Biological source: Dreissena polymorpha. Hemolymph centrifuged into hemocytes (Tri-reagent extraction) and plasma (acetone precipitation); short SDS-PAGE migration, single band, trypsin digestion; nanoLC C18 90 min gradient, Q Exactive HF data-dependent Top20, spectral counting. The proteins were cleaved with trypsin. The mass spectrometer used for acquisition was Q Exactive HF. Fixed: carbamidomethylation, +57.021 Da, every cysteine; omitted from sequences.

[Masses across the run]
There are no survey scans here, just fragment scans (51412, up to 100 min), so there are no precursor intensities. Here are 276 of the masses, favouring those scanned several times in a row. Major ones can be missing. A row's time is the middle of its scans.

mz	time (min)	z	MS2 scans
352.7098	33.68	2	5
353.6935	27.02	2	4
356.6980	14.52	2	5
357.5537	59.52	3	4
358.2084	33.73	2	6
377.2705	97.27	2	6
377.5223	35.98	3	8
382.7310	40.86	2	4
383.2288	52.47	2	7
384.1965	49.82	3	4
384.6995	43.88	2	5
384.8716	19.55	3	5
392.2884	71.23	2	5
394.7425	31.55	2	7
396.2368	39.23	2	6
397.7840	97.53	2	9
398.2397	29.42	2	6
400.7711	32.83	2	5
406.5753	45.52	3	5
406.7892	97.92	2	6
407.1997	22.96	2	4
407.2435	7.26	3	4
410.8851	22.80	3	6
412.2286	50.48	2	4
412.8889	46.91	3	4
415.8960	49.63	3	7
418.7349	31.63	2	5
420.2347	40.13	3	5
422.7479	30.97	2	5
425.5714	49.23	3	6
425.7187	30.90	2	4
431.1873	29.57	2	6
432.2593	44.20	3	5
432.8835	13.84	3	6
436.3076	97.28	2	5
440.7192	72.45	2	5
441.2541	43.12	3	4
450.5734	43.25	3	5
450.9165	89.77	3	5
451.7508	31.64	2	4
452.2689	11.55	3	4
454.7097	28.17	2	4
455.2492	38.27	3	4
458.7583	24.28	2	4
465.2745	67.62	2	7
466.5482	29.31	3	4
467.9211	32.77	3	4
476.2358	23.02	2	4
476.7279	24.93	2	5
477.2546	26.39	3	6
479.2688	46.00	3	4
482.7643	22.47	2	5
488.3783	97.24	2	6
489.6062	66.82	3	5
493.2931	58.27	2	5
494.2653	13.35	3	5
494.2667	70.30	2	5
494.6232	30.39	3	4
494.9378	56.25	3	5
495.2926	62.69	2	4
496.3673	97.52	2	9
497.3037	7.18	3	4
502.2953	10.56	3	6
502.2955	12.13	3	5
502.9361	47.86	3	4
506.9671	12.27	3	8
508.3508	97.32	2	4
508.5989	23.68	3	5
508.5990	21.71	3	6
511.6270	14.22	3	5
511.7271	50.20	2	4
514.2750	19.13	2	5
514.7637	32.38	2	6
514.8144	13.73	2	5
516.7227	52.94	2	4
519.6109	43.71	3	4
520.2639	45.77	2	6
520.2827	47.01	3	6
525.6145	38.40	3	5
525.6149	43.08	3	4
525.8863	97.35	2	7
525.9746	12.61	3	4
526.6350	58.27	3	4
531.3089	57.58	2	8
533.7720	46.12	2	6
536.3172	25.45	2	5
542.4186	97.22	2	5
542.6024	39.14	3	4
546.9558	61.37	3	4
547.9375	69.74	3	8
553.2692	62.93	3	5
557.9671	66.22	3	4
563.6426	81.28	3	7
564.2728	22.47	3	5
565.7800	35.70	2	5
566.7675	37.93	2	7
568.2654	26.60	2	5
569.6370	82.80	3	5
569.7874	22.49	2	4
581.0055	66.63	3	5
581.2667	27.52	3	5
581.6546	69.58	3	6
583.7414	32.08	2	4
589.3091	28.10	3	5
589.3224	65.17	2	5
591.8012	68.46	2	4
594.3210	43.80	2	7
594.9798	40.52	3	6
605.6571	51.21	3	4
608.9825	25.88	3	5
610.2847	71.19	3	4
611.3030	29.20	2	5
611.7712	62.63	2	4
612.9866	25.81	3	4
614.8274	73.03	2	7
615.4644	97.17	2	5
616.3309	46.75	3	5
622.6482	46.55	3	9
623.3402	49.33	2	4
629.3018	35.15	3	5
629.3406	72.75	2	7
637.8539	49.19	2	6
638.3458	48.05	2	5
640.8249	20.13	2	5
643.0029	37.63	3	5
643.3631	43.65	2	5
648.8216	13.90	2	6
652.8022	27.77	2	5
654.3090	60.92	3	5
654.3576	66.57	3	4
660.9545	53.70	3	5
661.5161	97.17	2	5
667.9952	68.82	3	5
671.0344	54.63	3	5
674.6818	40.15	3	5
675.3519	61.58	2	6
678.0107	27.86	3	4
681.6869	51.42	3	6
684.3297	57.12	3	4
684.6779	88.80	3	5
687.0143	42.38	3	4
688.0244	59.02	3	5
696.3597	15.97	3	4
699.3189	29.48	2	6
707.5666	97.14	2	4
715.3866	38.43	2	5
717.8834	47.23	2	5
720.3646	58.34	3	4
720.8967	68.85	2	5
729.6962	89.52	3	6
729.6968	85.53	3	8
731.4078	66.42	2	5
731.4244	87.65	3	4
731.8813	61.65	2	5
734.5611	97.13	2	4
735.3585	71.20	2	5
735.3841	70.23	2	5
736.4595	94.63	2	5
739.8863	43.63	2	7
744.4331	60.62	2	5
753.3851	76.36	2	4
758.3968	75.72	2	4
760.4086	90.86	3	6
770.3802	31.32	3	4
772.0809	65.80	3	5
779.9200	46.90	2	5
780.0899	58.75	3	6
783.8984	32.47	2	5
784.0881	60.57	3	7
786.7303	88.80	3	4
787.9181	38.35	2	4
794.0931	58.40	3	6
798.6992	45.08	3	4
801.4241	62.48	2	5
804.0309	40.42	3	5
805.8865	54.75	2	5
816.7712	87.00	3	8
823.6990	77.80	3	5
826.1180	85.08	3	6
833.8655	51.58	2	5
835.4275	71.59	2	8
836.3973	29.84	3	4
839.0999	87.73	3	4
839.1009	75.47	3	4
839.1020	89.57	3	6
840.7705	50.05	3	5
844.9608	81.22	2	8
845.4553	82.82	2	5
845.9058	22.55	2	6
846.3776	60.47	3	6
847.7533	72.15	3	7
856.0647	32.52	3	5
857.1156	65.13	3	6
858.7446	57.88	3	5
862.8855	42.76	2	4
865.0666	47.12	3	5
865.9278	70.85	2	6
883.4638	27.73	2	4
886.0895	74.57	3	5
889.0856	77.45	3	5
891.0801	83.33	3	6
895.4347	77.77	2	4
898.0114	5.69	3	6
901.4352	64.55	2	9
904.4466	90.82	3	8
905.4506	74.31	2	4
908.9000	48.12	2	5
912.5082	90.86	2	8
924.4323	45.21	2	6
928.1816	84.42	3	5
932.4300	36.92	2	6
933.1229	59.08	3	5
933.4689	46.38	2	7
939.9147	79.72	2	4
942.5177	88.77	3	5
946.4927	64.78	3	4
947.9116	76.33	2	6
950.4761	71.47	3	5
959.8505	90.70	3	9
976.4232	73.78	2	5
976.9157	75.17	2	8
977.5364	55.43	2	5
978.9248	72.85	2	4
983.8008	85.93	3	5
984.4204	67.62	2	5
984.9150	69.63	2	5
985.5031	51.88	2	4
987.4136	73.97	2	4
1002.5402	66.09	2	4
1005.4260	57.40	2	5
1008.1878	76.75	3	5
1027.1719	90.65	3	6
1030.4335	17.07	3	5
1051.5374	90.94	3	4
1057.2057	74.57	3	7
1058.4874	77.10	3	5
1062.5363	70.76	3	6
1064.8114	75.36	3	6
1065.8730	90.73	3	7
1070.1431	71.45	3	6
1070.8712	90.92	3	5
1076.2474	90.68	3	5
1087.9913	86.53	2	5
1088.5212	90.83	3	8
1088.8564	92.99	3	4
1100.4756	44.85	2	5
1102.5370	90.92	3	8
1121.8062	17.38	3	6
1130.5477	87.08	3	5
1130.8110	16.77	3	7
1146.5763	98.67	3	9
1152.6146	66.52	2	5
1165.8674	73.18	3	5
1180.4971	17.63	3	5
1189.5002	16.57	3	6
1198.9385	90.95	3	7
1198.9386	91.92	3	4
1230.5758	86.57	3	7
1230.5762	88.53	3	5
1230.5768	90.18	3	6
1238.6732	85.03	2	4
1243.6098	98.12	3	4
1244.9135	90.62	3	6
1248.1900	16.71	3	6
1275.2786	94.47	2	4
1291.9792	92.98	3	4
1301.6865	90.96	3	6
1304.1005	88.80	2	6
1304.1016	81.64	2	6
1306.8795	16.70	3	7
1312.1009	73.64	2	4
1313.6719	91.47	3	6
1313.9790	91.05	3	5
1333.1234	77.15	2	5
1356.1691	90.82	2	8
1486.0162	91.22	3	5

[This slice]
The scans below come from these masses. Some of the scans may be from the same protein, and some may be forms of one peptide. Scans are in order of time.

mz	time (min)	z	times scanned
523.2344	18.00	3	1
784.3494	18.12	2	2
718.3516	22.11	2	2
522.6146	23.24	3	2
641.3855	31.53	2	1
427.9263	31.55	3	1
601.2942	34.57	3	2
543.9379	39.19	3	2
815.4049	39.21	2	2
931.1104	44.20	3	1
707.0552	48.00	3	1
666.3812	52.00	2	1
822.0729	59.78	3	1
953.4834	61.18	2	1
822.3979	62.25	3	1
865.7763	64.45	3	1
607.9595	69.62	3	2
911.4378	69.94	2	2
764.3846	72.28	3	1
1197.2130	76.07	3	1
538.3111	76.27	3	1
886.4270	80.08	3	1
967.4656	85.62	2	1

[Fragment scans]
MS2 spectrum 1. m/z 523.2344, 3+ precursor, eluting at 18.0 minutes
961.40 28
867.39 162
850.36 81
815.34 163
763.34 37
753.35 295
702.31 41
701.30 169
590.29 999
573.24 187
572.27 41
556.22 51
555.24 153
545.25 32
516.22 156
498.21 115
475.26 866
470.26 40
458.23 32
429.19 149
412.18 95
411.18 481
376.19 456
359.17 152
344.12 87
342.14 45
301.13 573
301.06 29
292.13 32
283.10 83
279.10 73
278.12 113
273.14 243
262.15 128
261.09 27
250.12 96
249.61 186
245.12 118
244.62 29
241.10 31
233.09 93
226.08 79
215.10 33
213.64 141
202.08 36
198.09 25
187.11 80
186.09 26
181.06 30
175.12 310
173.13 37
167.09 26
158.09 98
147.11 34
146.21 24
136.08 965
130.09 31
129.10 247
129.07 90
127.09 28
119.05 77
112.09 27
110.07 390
Labelled peaks: 175.12: y1, 262.15: y2, 376.19: y3, 475.26: y4, 590.29: y5, 753.35: y6, 867.39: y7, 301.13: b2, 429.19: b3, 215.10: b3++, 516.22: b4, 573.24: b5, 701.30: b6, 815.34: b7, 158.09: y1-NH3, 245.12: y2-NH3, 359.17: y3-NH3, 458.23: y4-NH3, 572.27: y5-H2O, 850.36: y7-NH3, 411.18: b3-H2O, 498.21: b4-H2O, 249.61: b4-H2O++, 555.24: b5-H2O, 556.22: b5-NH3, 278.12: b5-H2O++, 273.14: a2, 545.25: a5, 186.09: GQ internal, 202.08: NS internal, 279.10: YD internal, 292.13: YQ internal, 110.07: imm(H), 112.09: imm(R-NH3), 136.08: imm(Y)
Plausible peptides:
1) HYQSGQNYDVNSR - high
Source protein: RNA helicase (DPMN_135998, A0A9D4JDD9)

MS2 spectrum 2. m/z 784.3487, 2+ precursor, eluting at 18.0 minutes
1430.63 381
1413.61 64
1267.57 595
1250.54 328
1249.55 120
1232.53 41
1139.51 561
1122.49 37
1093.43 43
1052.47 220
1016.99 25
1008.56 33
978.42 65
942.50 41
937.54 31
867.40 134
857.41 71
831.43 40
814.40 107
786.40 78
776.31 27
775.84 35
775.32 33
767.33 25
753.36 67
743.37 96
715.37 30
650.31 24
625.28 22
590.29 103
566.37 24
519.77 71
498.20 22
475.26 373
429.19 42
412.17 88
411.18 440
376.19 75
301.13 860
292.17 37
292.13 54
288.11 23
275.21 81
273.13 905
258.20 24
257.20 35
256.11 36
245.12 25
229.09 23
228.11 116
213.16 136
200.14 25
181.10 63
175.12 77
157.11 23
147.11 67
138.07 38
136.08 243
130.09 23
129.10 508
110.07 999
Same neutral mass as scan 1, in a different charge state and at about the same time. The peaks in common include scan 1's b2, b3, y1, y3, y4, y5, y6 and y7.
Labelled peaks: 175.12: y1, 376.19: y3, 475.26: y4, 590.29: y5, 753.36: y6, 867.40: y7, 1052.47: y9, 1139.51: y10, 1267.57: y11, 1430.63: y12, 301.13: b2, 429.19: b3, 1093.43: b9, 157.11: y1-H2O, 245.12: y2-NH3, 1249.55: y11-H2O, 1250.54: y11-NH3, 625.28: y11-H2O++, 1413.61: y12-NH3, 411.18: b3-H2O, 273.13: a2, 292.13: YQ internal, 110.07: imm(H), 136.08: imm(Y)
Plausible peptides:
1) HYQSGQNYDVNSR - high
Source protein: RNA helicase (DPMN_135998, A0A9D4JDD9)

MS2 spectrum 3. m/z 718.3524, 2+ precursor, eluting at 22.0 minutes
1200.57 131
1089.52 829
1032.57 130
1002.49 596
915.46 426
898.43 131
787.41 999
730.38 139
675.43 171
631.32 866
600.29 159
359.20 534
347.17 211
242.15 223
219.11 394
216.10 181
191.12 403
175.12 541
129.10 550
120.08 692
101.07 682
Labelled peaks: 175.12: y1, 359.20: y3, 631.32: y6, 730.38: y7, 787.41: y8, 915.46: y9, 1002.49: y10, 1089.52: y11, 219.11: b2, 347.17: b3, 898.43: y9-NH3, 1200.57: y12-NH3, 600.29: y12-H2O++, 191.12: a2, 216.10: QS internal, 101.07: imm(Q), 120.08: imm(F)
Plausible peptides:
1) FAQSSQGVGSQPSR - high
Source protein: ENTH domain-containing protein (DPMN_181808, A0A9D4I4R8)

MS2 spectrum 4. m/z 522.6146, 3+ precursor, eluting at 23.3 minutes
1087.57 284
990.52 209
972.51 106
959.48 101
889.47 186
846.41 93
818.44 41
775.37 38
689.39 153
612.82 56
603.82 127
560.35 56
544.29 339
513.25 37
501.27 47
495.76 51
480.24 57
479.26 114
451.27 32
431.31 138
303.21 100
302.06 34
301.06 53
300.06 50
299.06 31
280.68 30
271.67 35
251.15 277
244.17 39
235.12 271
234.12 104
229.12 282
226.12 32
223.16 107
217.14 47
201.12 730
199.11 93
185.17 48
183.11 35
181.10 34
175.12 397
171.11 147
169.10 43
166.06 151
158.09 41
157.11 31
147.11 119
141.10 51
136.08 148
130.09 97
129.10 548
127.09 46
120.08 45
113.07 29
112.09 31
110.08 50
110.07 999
Labelled peaks: 147.11: y1, 303.21: y2, 431.31: y3, 560.35: y4, 280.68: y4++, 689.39: y5, 818.44: y6, 889.47: y7, 990.52: y8, 495.76: y8++, 1087.57: y9, 544.29: y9++, 612.82: y10++, 229.12: b2, 479.26: b4, 129.10: y1-H2O, 130.09: y1-NH3, 271.67: y4-H2O++, 972.51: y8-H2O, 603.82: y10-H2O++, 201.12: a2, 451.27: a4, 171.11: PT-CO internal, 181.10: PT-H2O internal, 199.11: PT internal, 223.16: LH-CO internal, 235.12: HP internal, 251.15: LH internal, 110.07: imm(H), 112.09: imm(R-NH3)
Plausible peptides:
1) DLLHPTAEEEKRK - high
Source protein: 40S ribosomal protein S27 (DPMN_033267, A0A9D4M6P5)

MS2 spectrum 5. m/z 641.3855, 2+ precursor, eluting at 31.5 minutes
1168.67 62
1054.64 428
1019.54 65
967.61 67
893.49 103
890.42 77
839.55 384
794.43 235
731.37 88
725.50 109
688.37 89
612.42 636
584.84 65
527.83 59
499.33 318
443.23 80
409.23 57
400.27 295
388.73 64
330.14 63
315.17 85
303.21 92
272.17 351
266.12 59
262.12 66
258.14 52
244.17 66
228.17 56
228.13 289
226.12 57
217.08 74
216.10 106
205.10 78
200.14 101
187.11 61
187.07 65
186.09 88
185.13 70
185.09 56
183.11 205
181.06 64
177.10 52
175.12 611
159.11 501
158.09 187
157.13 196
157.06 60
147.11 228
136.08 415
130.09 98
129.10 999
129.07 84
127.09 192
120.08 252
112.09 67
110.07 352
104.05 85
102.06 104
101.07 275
Labelled peaks: 175.12: y1, 272.17: y2, 400.27: y3, 499.33: y4, 612.42: y5, 725.50: y6, 839.55: y7, 967.61: y8, 1054.64: y9, 527.83: y9++, 1168.67: y10, 584.84: y10++, 228.13: b2, 315.17: b3, 443.23: b4, 158.09: y1-NH3, 200.14: a2, 216.10: SQ internal, 228.17: VK internal, 330.14: NSQ internal, 101.07: imm(Q), 112.09: imm(R-NH3)
Plausible peptides:
1) INSQNIIVKPR - high
Source protein: Speckle targeted PIP5K1A-regulated poly(A) polymerase (DPMN_106336, A0A9D4K4Y5)

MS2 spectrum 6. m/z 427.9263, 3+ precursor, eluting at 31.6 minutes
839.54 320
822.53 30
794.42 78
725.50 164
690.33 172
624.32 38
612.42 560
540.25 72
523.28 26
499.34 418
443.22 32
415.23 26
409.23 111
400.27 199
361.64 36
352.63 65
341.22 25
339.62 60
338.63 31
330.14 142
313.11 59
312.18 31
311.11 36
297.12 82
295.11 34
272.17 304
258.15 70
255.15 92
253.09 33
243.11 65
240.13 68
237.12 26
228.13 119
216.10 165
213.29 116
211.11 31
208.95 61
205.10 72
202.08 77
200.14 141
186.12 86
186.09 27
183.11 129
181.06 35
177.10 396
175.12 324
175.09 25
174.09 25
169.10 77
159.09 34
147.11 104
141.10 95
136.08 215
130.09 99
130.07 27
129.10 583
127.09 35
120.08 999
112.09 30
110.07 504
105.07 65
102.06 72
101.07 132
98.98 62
Same neutral mass as scan 5, at another charge and at about the same time. The peaks in common include scan 5's b4, y1, y2, y3, y4, y5, y6 and y7.
Labelled peaks: 175.12: y1, 272.17: y2, 400.27: y3, 499.34: y4, 612.42: y5, 725.50: y6, 839.54: y7, 228.13: b2, 443.22: b4, 255.15: y2-NH3, 211.11: b2-NH3, 200.14: a2, 415.23: a4, 330.14: NSQ internal, 341.22: NII internal, 101.07: imm(Q), 112.09: imm(R-NH3)
Plausible peptides:
1) INSQNIIVKPR - high
Source protein: Speckle targeted PIP5K1A-regulated poly(A) polymerase (DPMN_106336, A0A9D4K4Y5)

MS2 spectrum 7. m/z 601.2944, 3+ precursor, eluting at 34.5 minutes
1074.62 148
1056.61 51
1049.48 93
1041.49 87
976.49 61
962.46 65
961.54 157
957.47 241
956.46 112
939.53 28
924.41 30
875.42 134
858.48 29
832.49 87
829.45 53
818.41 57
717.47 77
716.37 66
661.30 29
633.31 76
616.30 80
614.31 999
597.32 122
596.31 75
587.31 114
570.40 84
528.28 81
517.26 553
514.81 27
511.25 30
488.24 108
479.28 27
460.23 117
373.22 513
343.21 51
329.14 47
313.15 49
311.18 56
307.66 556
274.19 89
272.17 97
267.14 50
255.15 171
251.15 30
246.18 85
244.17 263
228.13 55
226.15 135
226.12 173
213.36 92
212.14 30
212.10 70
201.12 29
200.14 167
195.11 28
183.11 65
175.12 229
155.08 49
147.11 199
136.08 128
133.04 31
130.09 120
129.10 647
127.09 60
Labelled peaks: 175.12: y1, 272.17: y2, 460.23: y4, 517.26: y5, 614.31: y6, 307.66: y6++, 875.42: y9, 962.46: y10, 1049.48: y11, 200.14: b2, 528.28: b5, 1041.49: b11, 255.15: y2-NH3, 183.11: b2-NH3, 127.09: b3-H2O++, 511.25: b5-NH3, 155.08: PG internal, 212.10: PGG internal, 226.12: QP internal, 313.15: PQS internal, 329.14: AEQ internal
Plausible peptides:
1) AKAEQPQSSGGFPGGMPR - high
Source protein: STI1 domain-containing protein (DPMN_115484, A0A9D4QSI4)
Apparently also in the isolation window: KLEDFPKVVK [z=2] - 147.11: y1, 246.18: y2, 570.40: y5, 717.47: y6, 832.49: y7, 858.48: b7, 961.54: y8, 1056.61: b9, 1074.62: y9

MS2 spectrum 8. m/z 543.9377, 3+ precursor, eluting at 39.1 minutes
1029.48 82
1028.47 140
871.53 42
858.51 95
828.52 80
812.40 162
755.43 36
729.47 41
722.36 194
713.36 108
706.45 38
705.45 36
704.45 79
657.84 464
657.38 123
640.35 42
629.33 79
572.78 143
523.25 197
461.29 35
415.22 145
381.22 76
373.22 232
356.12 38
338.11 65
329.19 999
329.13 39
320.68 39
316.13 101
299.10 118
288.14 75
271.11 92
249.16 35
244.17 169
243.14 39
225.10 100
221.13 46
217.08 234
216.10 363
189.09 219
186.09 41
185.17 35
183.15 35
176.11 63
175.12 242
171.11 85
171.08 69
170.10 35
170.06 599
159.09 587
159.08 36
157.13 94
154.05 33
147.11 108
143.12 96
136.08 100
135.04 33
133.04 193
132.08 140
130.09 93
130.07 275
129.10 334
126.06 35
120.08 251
Labelled peaks: 175.12: y1, 373.22: y3, 657.38: y5, 329.19: y5++, 415.22: y7++, 523.25: y9++, 572.78: y10++, 629.33: y11++, 657.84: y12++, 722.36: y13++, 316.13: b2, 640.35: y5-NH3, 320.68: y5-NH3++, 812.40: y7-NH3, 1028.47: y9-NH3, 713.36: y13-H2O++, 288.14: a2, 143.12: GL-CO internal, 171.11: GL internal, 189.09: SE-CO internal, 217.08: SE internal, 159.09: imm(W)
Plausible peptides:
1) WEGLVSEGDQRPTR - high
Source protein: RNA helicase (DPMN_135998, A0A9D4JDD9)

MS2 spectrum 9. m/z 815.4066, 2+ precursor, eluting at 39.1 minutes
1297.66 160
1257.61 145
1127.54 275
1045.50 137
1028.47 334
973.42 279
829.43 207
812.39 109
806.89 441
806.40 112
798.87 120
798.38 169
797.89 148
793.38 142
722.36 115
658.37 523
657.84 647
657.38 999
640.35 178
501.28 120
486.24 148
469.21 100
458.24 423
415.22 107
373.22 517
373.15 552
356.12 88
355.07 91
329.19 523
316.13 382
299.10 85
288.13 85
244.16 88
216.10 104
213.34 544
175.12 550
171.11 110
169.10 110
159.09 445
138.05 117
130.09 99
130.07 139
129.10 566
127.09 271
Same neutral mass as scan 8, at another charge and at about the same time. The peaks in common include scan 8's b2, y1, y3, y5, y7++, y12++ and y13++.
Labelled peaks: 175.12: y1, 373.22: y3, 657.38: y5, 829.43: y7, 415.22: y7++, 1045.50: y9, 657.84: y12++, 722.36: y13++, 316.13: b2, 373.15: b3, 486.24: b4, 973.42: b9, 640.35: y5-NH3, 812.39: y7-NH3, 1028.47: y9-NH3, 1127.54: y10-NH3, 1297.66: y12-NH3, 288.13: a2, 458.24: a4, 806.40: parent-H2O++, 806.89: parent-NH3++, 171.11: GL internal, 159.09: imm(W)
Plausible peptides:
1) WEGLVSEGDQRPTR - high
Source protein: RNA helicase (DPMN_135998, A0A9D4JDD9)

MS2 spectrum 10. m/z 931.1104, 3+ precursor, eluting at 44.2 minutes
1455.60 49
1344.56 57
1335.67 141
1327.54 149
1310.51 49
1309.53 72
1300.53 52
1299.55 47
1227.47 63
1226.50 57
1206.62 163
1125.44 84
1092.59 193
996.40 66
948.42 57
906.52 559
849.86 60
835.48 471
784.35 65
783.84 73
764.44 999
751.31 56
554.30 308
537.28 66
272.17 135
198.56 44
Labelled peaks: 272.17: y2, 554.30: y5, 764.44: y7, 835.48: y8, 906.52: y9, 1092.59: y10, 1206.62: y11, 1335.67: y12, 751.31: b6, 996.40: b9, 1125.44: b10, 1226.50: b11, 1327.54: b12, 849.86: b15++, 537.28: y5-NH3, 1309.53: b12-H2O, 1310.51: b12-NH3, 783.84: b14-H2O++
Plausible peptides:
1) SDNDRYSGTETTKENWAAPLPANPR via the M+1 peak - high
Source protein: RNA helicase (DPMN_135998, A0A9D4JDD9)

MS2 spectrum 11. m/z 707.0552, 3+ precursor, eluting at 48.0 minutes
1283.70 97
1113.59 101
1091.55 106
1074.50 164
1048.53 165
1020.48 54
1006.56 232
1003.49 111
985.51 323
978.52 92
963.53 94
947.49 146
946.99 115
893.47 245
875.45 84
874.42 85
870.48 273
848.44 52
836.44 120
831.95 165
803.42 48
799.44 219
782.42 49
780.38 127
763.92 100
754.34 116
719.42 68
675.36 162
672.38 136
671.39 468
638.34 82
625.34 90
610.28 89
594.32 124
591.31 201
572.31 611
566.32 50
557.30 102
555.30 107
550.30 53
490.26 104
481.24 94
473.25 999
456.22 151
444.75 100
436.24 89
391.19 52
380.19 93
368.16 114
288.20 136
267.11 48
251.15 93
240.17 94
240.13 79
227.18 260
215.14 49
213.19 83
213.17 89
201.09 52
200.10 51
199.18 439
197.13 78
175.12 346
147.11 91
Labelled peaks: 175.12: y1, 473.25: y4, 572.31: y5, 671.39: y6, 799.44: y7, 870.48: y8, 985.51: y9, 1113.59: y10, 557.30: y10++, 1283.70: y12, 831.95: y15++, 946.99: y17++, 227.18: b2, 594.32: b5, 836.44: b7, 893.47: b8, 1006.56: b9, 625.34: b11++, 456.22: y4-NH3, 555.30: y5-NH3, 782.42: y7-NH3, 875.45: b8-H2O, 199.18: a2, 197.13: VP internal, 200.10: AQ internal, 215.14: LT internal, 251.15: HL internal, 267.11: EH internal, 368.16: TEH internal, 380.19: EHL internal, 481.24: LTEH internal, 947.49: y17++ M+1
Plausible peptides:
1) ILTEHLEGIKDAQVVPSNR - high
Source protein: Speckle targeted PIP5K1A-regulated poly(A) polymerase (DPMN_106336, A0A9D4K4Y5)

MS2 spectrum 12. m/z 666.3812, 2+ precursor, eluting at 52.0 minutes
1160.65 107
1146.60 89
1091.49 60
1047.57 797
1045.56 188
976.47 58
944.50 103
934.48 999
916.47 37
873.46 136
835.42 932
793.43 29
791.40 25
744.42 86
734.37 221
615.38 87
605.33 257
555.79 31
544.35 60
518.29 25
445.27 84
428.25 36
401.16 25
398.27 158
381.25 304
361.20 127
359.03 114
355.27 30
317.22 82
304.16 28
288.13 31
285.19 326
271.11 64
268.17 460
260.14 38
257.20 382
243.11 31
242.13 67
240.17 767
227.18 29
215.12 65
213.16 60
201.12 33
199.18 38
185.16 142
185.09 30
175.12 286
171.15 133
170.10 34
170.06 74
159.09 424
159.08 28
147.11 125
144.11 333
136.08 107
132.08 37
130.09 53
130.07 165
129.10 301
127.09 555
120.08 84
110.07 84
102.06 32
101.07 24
Labelled peaks: 147.11: y1, 934.48: y8, 1047.57: y9, 285.19: b3, 398.27: b4, 916.47: b8, 129.10: y1-H2O, 130.09: y1-NH3, 268.17: b3-NH3, 381.25: b4-NH3, 257.20: a3
Plausible peptides:
1) KGVLNCLMIGVK - very low
Source protein: Mab-21-like HhH/H2TH-like domain-containing protein (DPMN_064428, A0A9D4CDF9), if the peptide is right
Apparently also in the isolation window: WTTAEEAVQGIK [z=2] - 288.13: b2, 317.22: y3, 445.27: y4, 544.35: y5, 615.38: y6, 744.42: y7, 873.46: y8, 944.50: y9, 1045.56: y10, 1146.60: y11

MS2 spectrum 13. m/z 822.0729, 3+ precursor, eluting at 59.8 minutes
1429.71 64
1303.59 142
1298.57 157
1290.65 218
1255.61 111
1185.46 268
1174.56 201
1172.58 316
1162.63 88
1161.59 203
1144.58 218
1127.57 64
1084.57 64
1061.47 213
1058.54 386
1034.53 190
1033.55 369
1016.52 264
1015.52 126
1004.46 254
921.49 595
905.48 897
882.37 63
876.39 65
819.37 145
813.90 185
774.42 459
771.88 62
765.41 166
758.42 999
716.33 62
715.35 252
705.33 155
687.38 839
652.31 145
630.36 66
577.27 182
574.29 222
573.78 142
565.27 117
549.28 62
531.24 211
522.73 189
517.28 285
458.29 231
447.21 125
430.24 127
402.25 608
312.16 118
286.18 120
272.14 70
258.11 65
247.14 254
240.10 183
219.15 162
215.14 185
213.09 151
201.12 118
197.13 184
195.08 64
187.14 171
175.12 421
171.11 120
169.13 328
Labelled peaks: 175.12: y1, 402.25: y3, 517.28: y4, 630.36: y5, 687.38: y6, 758.42: y7, 905.48: y8, 1033.55: y9, 1161.59: y10, 1290.65: y11, 197.13: b2, 312.16: b3, 577.27: b5, 705.33: b6, 819.37: b7, 876.39: b8, 1004.46: b9, 1061.47: b10, 531.24: b10++, 1174.56: b11, 1303.59: b12, 652.31: b12++, 716.33: b13++, 272.14: y2-NH3, 1016.52: y9-NH3, 1144.58: y10-NH3, 522.73: b10-NH3++, 169.13: a2, 549.28: a5, 171.11: GL internal, 240.10: EQ-H2O internal, 258.11: EQ internal
Plausible peptides:
1) PVDQHQNGQGLEQQFAGLDINR - high
Source protein: RNA helicase (DPMN_135998, A0A9D4JDD9)

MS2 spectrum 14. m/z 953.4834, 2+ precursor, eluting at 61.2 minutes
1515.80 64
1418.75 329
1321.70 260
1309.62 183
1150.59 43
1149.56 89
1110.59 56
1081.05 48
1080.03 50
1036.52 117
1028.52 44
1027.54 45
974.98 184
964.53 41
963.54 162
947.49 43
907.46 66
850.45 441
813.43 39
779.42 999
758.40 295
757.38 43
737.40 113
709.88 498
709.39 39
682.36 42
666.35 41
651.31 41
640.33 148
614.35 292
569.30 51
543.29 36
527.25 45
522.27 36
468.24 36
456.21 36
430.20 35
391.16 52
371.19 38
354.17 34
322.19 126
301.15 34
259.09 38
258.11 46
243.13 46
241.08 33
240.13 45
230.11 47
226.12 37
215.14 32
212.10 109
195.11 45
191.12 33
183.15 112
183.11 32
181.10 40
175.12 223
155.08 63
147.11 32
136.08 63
Labelled peaks: 175.12: y1, 682.36: y7, 779.42: y8, 850.45: y9, 963.54: y10, 1110.59: y11, 1321.70: y13, 1418.75: y14, 709.88: y14++, 1515.80: y15, 758.40: y15++, 391.16: b3, 195.11: PP internal, 212.10: PN internal, 226.12: QP internal, 543.29: PNFIA internal
Plausible peptides:
1) FDQPPPNFIAPPPQAGGR - high
Source protein: RNA helicase (DPMN_135998, A0A9D4JDD9)

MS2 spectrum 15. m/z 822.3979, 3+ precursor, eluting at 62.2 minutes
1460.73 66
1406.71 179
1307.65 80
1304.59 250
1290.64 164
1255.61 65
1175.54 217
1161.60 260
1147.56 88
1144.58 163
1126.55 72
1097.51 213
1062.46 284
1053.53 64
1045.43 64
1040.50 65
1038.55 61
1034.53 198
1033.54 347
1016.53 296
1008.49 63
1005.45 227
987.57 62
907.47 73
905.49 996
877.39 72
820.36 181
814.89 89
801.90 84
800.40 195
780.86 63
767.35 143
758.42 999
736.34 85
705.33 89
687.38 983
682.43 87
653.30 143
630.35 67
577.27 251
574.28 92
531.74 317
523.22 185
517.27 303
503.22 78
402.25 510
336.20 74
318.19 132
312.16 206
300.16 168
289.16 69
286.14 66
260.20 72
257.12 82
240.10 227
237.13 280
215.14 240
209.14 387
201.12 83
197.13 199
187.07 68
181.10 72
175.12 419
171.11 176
Compared with scan 13, this peptide measures about 0.97 Da heavier. Shared peaks include that scan's y4, y5, y6, y7, y8, y9, y10 and y11. Moved by the same mass, divided by the ion's charge: scan 13's b7 to 820.36, b9 to 1005.45, b10 to 1062.46, b10++ to 531.74, b11 to 1175.54.
Labelled peaks: 175.12: y1, 289.16: y2, 402.25: y3, 517.27: y4, 630.35: y5, 687.38: y6, 758.42: y7, 905.49: y8, 1033.54: y9, 1161.60: y10, 1290.64: y11, 197.13: b2, 312.16: b3, 577.27: b5, 705.33: b6, 820.36: b7, 1005.45: b9, 503.22: b9++, 1062.46: b10, 531.74: b10++, 1175.54: b11, 1304.59: b12, 780.86: b14++, 1016.53: y9-NH3, 1144.58: y10-NH3, 1045.43: b10-NH3, 523.22: b10-NH3++, 171.11: GL internal, 257.12: QQ internal, 286.14: GLD internal, 300.16: GLE internal
Plausible peptides:
1) PVDQHQN[Deamidated]GQGLEQQFAGLDINR - high
Source protein: RNA helicase (DPMN_135998, A0A9D4JDD9)

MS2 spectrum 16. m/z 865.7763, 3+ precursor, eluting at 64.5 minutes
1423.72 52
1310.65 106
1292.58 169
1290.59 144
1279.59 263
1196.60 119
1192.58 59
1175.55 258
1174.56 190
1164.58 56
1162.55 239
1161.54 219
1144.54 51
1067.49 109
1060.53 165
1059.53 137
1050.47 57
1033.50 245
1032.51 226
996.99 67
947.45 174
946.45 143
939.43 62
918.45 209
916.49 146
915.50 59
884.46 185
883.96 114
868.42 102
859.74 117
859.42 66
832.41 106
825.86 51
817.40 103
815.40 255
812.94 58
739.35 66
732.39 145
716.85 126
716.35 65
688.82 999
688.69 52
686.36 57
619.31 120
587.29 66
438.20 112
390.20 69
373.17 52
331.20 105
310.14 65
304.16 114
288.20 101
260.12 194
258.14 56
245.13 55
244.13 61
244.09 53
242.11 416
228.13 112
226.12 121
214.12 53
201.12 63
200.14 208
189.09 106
Labelled peaks: 390.20: y3, 832.41: y7, 1059.53: y9, 1196.60: y10, 1310.65: y11, 1423.72: y12, 883.96: y15++, 189.09: b2, 260.12: b3, 258.14: y2-H2O, 373.17: y3-NH3, 242.11: b3-H2O, 817.40: b15-NH3++, 884.46: y15++ M+1, 1060.53: y9 M+1
Plausible peptides:
1) TSAVNIQDPFVLNHNITQNVNEK - fairly high
Source protein: Speckle targeted PIP5K1A-regulated poly(A) polymerase (DPMN_106336, A0A9D4K4Y5)
Apparently also in the isolation window: AMREVVEMLDKEENGELSVEER [z=3] - 304.16: y2, 587.29: b5, 619.31: y5, 686.36: b6, 732.39: y6, 815.40: b7, 918.45: y8, 946.45: b8, 1161.54: y10, 1174.56: b10

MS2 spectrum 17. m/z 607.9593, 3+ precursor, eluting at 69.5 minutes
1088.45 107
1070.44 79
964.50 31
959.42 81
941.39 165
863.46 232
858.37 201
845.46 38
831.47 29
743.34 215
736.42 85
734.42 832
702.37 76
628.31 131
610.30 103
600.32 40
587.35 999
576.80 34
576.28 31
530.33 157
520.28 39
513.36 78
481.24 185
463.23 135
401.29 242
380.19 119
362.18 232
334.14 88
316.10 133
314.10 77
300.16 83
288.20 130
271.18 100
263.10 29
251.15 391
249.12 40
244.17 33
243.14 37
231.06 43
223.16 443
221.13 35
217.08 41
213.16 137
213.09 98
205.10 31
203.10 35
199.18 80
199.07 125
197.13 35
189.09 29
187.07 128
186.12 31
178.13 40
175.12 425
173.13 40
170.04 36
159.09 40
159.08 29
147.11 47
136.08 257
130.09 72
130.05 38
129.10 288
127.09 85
Labelled peaks: 175.12: y1, 288.20: y2, 401.29: y3, 530.33: y4, 587.35: y5, 734.42: y6, 863.46: y7, 251.15: b2, 380.19: b3, 481.24: b4, 628.31: b5, 743.34: b6, 858.37: b7, 959.42: b8, 1088.45: b9, 271.18: y2-NH3, 845.46: y7-H2O, 362.18: b3-H2O, 463.23: b4-H2O, 610.30: b5-H2O, 941.39: b8-H2O, 1070.44: b9-H2O, 223.16: a2, 159.08: GE-CO internal, 187.07: GE internal, 189.09: DT-CO internal, 199.07: DT-H2O internal, 205.10: FG internal, 217.08: DT internal, 221.13: TF-CO internal, 231.06: DD internal, 243.14: IE internal, 249.12: TF internal, 263.10: FD internal, 300.16: GEI internal, 334.14: EFG internal
Plausible peptides:
1) HIETFDDTEFGEIIR - high
Source protein: RNA helicase (DPMN_135998, A0A9D4JDD9)

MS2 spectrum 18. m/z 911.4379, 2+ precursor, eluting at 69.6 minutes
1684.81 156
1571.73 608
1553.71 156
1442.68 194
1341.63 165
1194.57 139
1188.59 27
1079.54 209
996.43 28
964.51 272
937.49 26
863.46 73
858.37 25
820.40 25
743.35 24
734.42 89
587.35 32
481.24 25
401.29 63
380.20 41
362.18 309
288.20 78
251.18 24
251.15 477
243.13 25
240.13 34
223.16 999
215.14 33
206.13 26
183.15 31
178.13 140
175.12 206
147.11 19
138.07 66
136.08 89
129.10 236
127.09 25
The same neutral mass as scan 17, in a different charge state and at about the same time. Shared peaks include scan 17's b4, b7, y1, y2, y3, y5, y6 and y7.
Labelled peaks: 175.12: y1, 288.20: y2, 401.29: y3, 587.35: y5, 734.42: y6, 863.46: y7, 964.51: y8, 1079.54: y9, 1194.57: y10, 1341.63: y11, 1442.68: y12, 1571.73: y13, 1684.81: y14, 251.15: b2, 380.20: b3, 481.24: b4, 858.37: b7, 1553.71: y13-H2O, 362.18: b3-H2O, 223.16: a2, 215.14: IE-CO internal, 243.13: IE internal
Plausible peptides:
1) HIETFDDTEFGEIIR - high
Source protein: RNA helicase (DPMN_135998, A0A9D4JDD9)

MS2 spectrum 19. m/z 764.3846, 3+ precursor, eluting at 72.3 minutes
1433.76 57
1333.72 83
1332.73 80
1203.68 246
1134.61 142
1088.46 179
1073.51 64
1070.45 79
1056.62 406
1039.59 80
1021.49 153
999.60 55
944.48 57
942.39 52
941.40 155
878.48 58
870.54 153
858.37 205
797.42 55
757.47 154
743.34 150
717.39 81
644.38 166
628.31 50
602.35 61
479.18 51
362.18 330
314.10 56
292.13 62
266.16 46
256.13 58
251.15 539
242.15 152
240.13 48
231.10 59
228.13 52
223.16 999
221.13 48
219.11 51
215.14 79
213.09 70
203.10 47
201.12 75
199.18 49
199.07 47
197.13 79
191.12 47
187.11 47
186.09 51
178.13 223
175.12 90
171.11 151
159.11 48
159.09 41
Against scan 18, the neutral mass is about 469.27 Da heavier. Shared peaks include that scan's b2 and b7. Moved by the same mass: that scan's y1 to 644.38 (y5 here), y2 to 757.47 (y6 here), y3 to 870.54 (y7 here), y5 to 1056.62 (y9 here), y6 to 1203.68 (y10 here).
Labelled peaks: 644.38: y5, 757.47: y6, 870.54: y7, 999.60: y8, 1056.62: y9, 1203.68: y10, 602.35: y10++, 1332.73: y11, 1433.76: y12, 717.39: y12++, 251.15: b2, 628.31: b5, 743.34: b6, 858.37: b7, 1088.46: b9, 1039.59: y9-NH3, 362.18: b3-H2O, 941.40: b8-H2O, 1070.45: b9-H2O, 223.16: a2, 203.10: ET-CO internal, 213.09: ET-H2O internal, 228.13: NI internal, 231.10: ET internal, 479.18: TFDD internal
Plausible peptides:
1) HIETFDDTEFGEIIRNNIK - high
Source protein: RNA helicase (DPMN_135998, A0A9D4JDD9)

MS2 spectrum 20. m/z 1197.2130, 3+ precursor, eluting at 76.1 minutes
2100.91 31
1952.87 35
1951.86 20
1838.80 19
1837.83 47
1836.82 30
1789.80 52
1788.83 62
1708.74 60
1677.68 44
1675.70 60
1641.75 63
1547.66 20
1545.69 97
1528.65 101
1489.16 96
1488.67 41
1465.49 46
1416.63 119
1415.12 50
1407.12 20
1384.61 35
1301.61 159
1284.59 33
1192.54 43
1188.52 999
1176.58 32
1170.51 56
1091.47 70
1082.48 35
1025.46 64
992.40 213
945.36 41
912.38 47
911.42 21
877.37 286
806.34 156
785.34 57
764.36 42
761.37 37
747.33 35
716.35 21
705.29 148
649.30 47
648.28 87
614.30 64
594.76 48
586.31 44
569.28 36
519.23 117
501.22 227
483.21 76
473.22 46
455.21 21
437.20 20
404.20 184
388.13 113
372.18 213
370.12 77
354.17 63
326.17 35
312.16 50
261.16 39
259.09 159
Labelled peaks: 404.20: y3, 519.23: y4, 705.29: y6, 806.34: y7, 877.37: y8, 992.40: y9, 1091.47: y10, 1188.52: y11, 594.76: y11++, 1301.61: y12, 1416.63: y13, 1708.74: y15, 1951.86: y17, 1415.12: y26++, 1488.67: y27++, 372.18: b3, 501.22: b4, 614.30: b5, 761.37: b6, 1170.51: y11-H2O, 1284.59: y12-NH3, 1528.65: y14-NH3, 354.17: b3-H2O, 483.21: b4-H2O, 473.22: a4, 586.31: a5, 259.09: EE internal, 261.16: LF internal, 312.16: PVD internal, 326.17: DIP internal, 370.12: EEE-H2O internal, 388.13: EEE internal, 455.21: EDIP internal, 1489.16: y27++ M+1, 1952.87: y17 M+1
Plausible peptides:
1) IEEELFGSSNTGINFDKYEDIPVDATGEDCPK - high
Source protein: RNA helicase (DPMN_135998, A0A9D4JDD9)

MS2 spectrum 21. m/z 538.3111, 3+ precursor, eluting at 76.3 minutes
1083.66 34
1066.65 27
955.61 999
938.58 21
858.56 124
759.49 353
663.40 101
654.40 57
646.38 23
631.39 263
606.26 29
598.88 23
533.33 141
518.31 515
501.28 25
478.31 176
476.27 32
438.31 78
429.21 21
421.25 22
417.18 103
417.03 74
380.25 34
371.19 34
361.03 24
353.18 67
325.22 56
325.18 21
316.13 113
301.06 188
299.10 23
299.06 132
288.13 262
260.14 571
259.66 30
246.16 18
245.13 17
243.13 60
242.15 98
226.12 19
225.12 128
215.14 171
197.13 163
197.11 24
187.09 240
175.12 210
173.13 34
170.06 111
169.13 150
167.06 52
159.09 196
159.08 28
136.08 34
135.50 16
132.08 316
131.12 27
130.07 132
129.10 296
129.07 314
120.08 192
Labelled peaks: 175.12: y1, 421.25: y3, 518.31: y4, 259.66: y4++, 631.39: y5, 759.49: y6, 380.25: y6++, 858.56: y7, 955.61: y8, 478.31: y8++, 1083.66: y9, 598.88: y10++, 663.40: y11++, 288.13: b2, 417.18: b3, 501.28: y4-NH3, 938.58: y8-NH3, 1066.65: y9-NH3, 654.40: y11-H2O++, 260.14: a2, 169.13: PV-CO internal, 197.13: PV internal, 215.14: EL-CO internal, 225.12: EL-H2O internal, 242.15: LQ internal, 243.13: EL internal, 245.13: PF internal, 316.13: WE internal, 325.18: QPV internal, 325.22: PVK internal, 353.18: ELQ-H2O internal, 371.19: ELQ internal, 429.21: WEL internal, 438.31: PVKL internal, 120.08: imm(F), 159.09: imm(W)
Plausible peptides:
1) TWELQPVKLPFVR - high
Source protein: Speckle targeted PIP5K1A-regulated poly(A) polymerase (DPMN_106336, A0A9D4K4Y5)

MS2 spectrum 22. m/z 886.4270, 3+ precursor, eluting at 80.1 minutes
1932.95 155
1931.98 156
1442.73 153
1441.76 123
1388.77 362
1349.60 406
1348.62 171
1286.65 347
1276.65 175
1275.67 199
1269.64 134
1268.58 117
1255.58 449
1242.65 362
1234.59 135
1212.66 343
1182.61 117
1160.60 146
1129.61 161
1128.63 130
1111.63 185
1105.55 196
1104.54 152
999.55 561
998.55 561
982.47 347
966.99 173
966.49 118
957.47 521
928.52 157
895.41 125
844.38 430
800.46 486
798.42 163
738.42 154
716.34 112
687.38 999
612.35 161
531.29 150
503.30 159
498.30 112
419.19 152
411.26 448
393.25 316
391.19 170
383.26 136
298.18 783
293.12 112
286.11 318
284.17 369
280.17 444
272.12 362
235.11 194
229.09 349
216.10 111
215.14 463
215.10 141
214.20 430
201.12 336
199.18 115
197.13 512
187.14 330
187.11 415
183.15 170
Labelled peaks: none
Plausible peptides: not identified

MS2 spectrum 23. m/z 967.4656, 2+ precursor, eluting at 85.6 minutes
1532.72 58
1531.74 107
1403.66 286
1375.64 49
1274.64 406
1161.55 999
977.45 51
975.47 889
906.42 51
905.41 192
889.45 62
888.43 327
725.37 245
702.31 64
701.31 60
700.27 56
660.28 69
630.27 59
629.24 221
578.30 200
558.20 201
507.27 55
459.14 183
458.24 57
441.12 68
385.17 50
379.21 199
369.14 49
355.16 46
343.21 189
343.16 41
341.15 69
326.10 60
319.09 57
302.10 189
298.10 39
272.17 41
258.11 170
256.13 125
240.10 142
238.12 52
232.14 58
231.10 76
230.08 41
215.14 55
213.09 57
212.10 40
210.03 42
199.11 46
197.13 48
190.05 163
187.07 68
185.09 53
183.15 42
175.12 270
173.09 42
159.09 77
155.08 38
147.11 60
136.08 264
Labelled peaks: 175.12: y1, 232.14: y2, 379.21: y3, 507.27: y4, 578.30: y5, 725.37: y6, 888.43: y7, 975.47: y8, 1161.55: y9, 1274.64: y10, 1403.66: y11, 1531.74: y12, 173.09: b2, 660.28: b6, 155.08: b2-H2O, 256.13: b3-H2O, 385.17: b4-H2O, 213.09: TE-H2O internal, 231.10: TE internal, 240.10: EQ-H2O internal, 258.11: EQ internal, 136.08: imm(Y), 159.09: imm(W)
Plausible peptides:
1) ATTEQELWSYFAQFGR - fairly high
Source protein: Speckle targeted PIP5K1A-regulated poly(A) polymerase (DPMN_106336, A0A9D4K4Y5)

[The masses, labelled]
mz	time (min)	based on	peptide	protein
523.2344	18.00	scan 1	HYQSGQNYDVNSR	RNA helicase (A0A9D4JDD9)
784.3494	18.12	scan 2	HYQSGQNYDVNSR	RNA helicase (A0A9D4JDD9)
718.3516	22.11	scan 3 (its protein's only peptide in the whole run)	FAQSSQGVGSQPSR	ENTH domain-containing protein (A0A9D4I4R8) (rests on one peptide)
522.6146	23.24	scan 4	DLLHPTAEEEKRK	40S ribosomal protein S27 (A0A9D4M6P5)
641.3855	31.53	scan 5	INSQNIIVKPR	Speckle targeted PIP5K1A-regulated poly(A) polymerase (A0A9D4K4Y5)
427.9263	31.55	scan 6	INSQNIIVKPR	Speckle targeted PIP5K1A-regulated poly(A) polymerase (A0A9D4K4Y5)
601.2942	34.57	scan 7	AKAEQPQSSGGFPGGMPR	STI1 domain-containing protein (A0A9D4QSI4)
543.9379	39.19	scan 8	WEGLVSEGDQRPTR	RNA helicase (A0A9D4JDD9)
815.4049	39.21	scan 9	WEGLVSEGDQRPTR	RNA helicase (A0A9D4JDD9)
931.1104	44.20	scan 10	SDNDRYSGTETTKENWAAPLPANPR via the M+1 peak	RNA helicase (A0A9D4JDD9)
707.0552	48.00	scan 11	ILTEHLEGIKDAQVVPSNR	Speckle targeted PIP5K1A-regulated poly(A) polymerase (A0A9D4K4Y5)
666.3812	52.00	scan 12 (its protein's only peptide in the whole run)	KGVLNCLMIGVK (only a guess)	Mab-21-like HhH/H2TH-like domain-containing protein (A0A9D4CDF9), if the peptide is right (rests on one peptide)
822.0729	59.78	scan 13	PVDQHQNGQGLEQQFAGLDINR	RNA helicase (A0A9D4JDD9)
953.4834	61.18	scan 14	FDQPPPNFIAPPPQAGGR	RNA helicase (A0A9D4JDD9)
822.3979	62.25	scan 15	PVDQHQN[Deamidated]GQGLEQQFAGLDINR	RNA helicase (A0A9D4JDD9)
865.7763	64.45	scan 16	TSAVNIQDPFVLNHNITQNVNEK	Speckle targeted PIP5K1A-regulated poly(A) polymerase (A0A9D4K4Y5)
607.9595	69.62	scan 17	HIETFDDTEFGEIIR	RNA helicase (A0A9D4JDD9)
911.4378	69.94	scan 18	HIETFDDTEFGEIIR	RNA helicase (A0A9D4JDD9)
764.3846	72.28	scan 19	HIETFDDTEFGEIIRNNIK	RNA helicase (A0A9D4JDD9)
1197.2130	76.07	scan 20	IEEELFGSSNTGINFDKYEDIPVDATGEDCPK	RNA helicase (A0A9D4JDD9)
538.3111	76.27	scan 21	TWELQPVKLPFVR	Speckle targeted PIP5K1A-regulated poly(A) polymerase (A0A9D4K4Y5)
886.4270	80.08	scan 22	unlabelled	-
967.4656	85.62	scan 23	ATTEQELWSYFAQFGR	Speckle targeted PIP5K1A-regulated poly(A) polymerase (A0A9D4K4Y5)

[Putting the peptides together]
- Scans 1, 2, 8, 9, 10, 13, 14, 15, 17, 18, 19 and 20: 8 peptides of RNA helicase (DPMN_135998, A0A9D4JDD9). These scans cover residues 2-23, 185-229 and 234-309 of its 784 residues.
- Scans 5, 6, 11, 16, 21 and 23: 5 peptides of Speckle targeted PIP5K1A-regulated poly(A) polymerase (DPMN_106336, A0A9D4K4Y5). These scans cover residues 57-72, 107-117, 296-308, 341-359 and 538-560 of its 606 residues.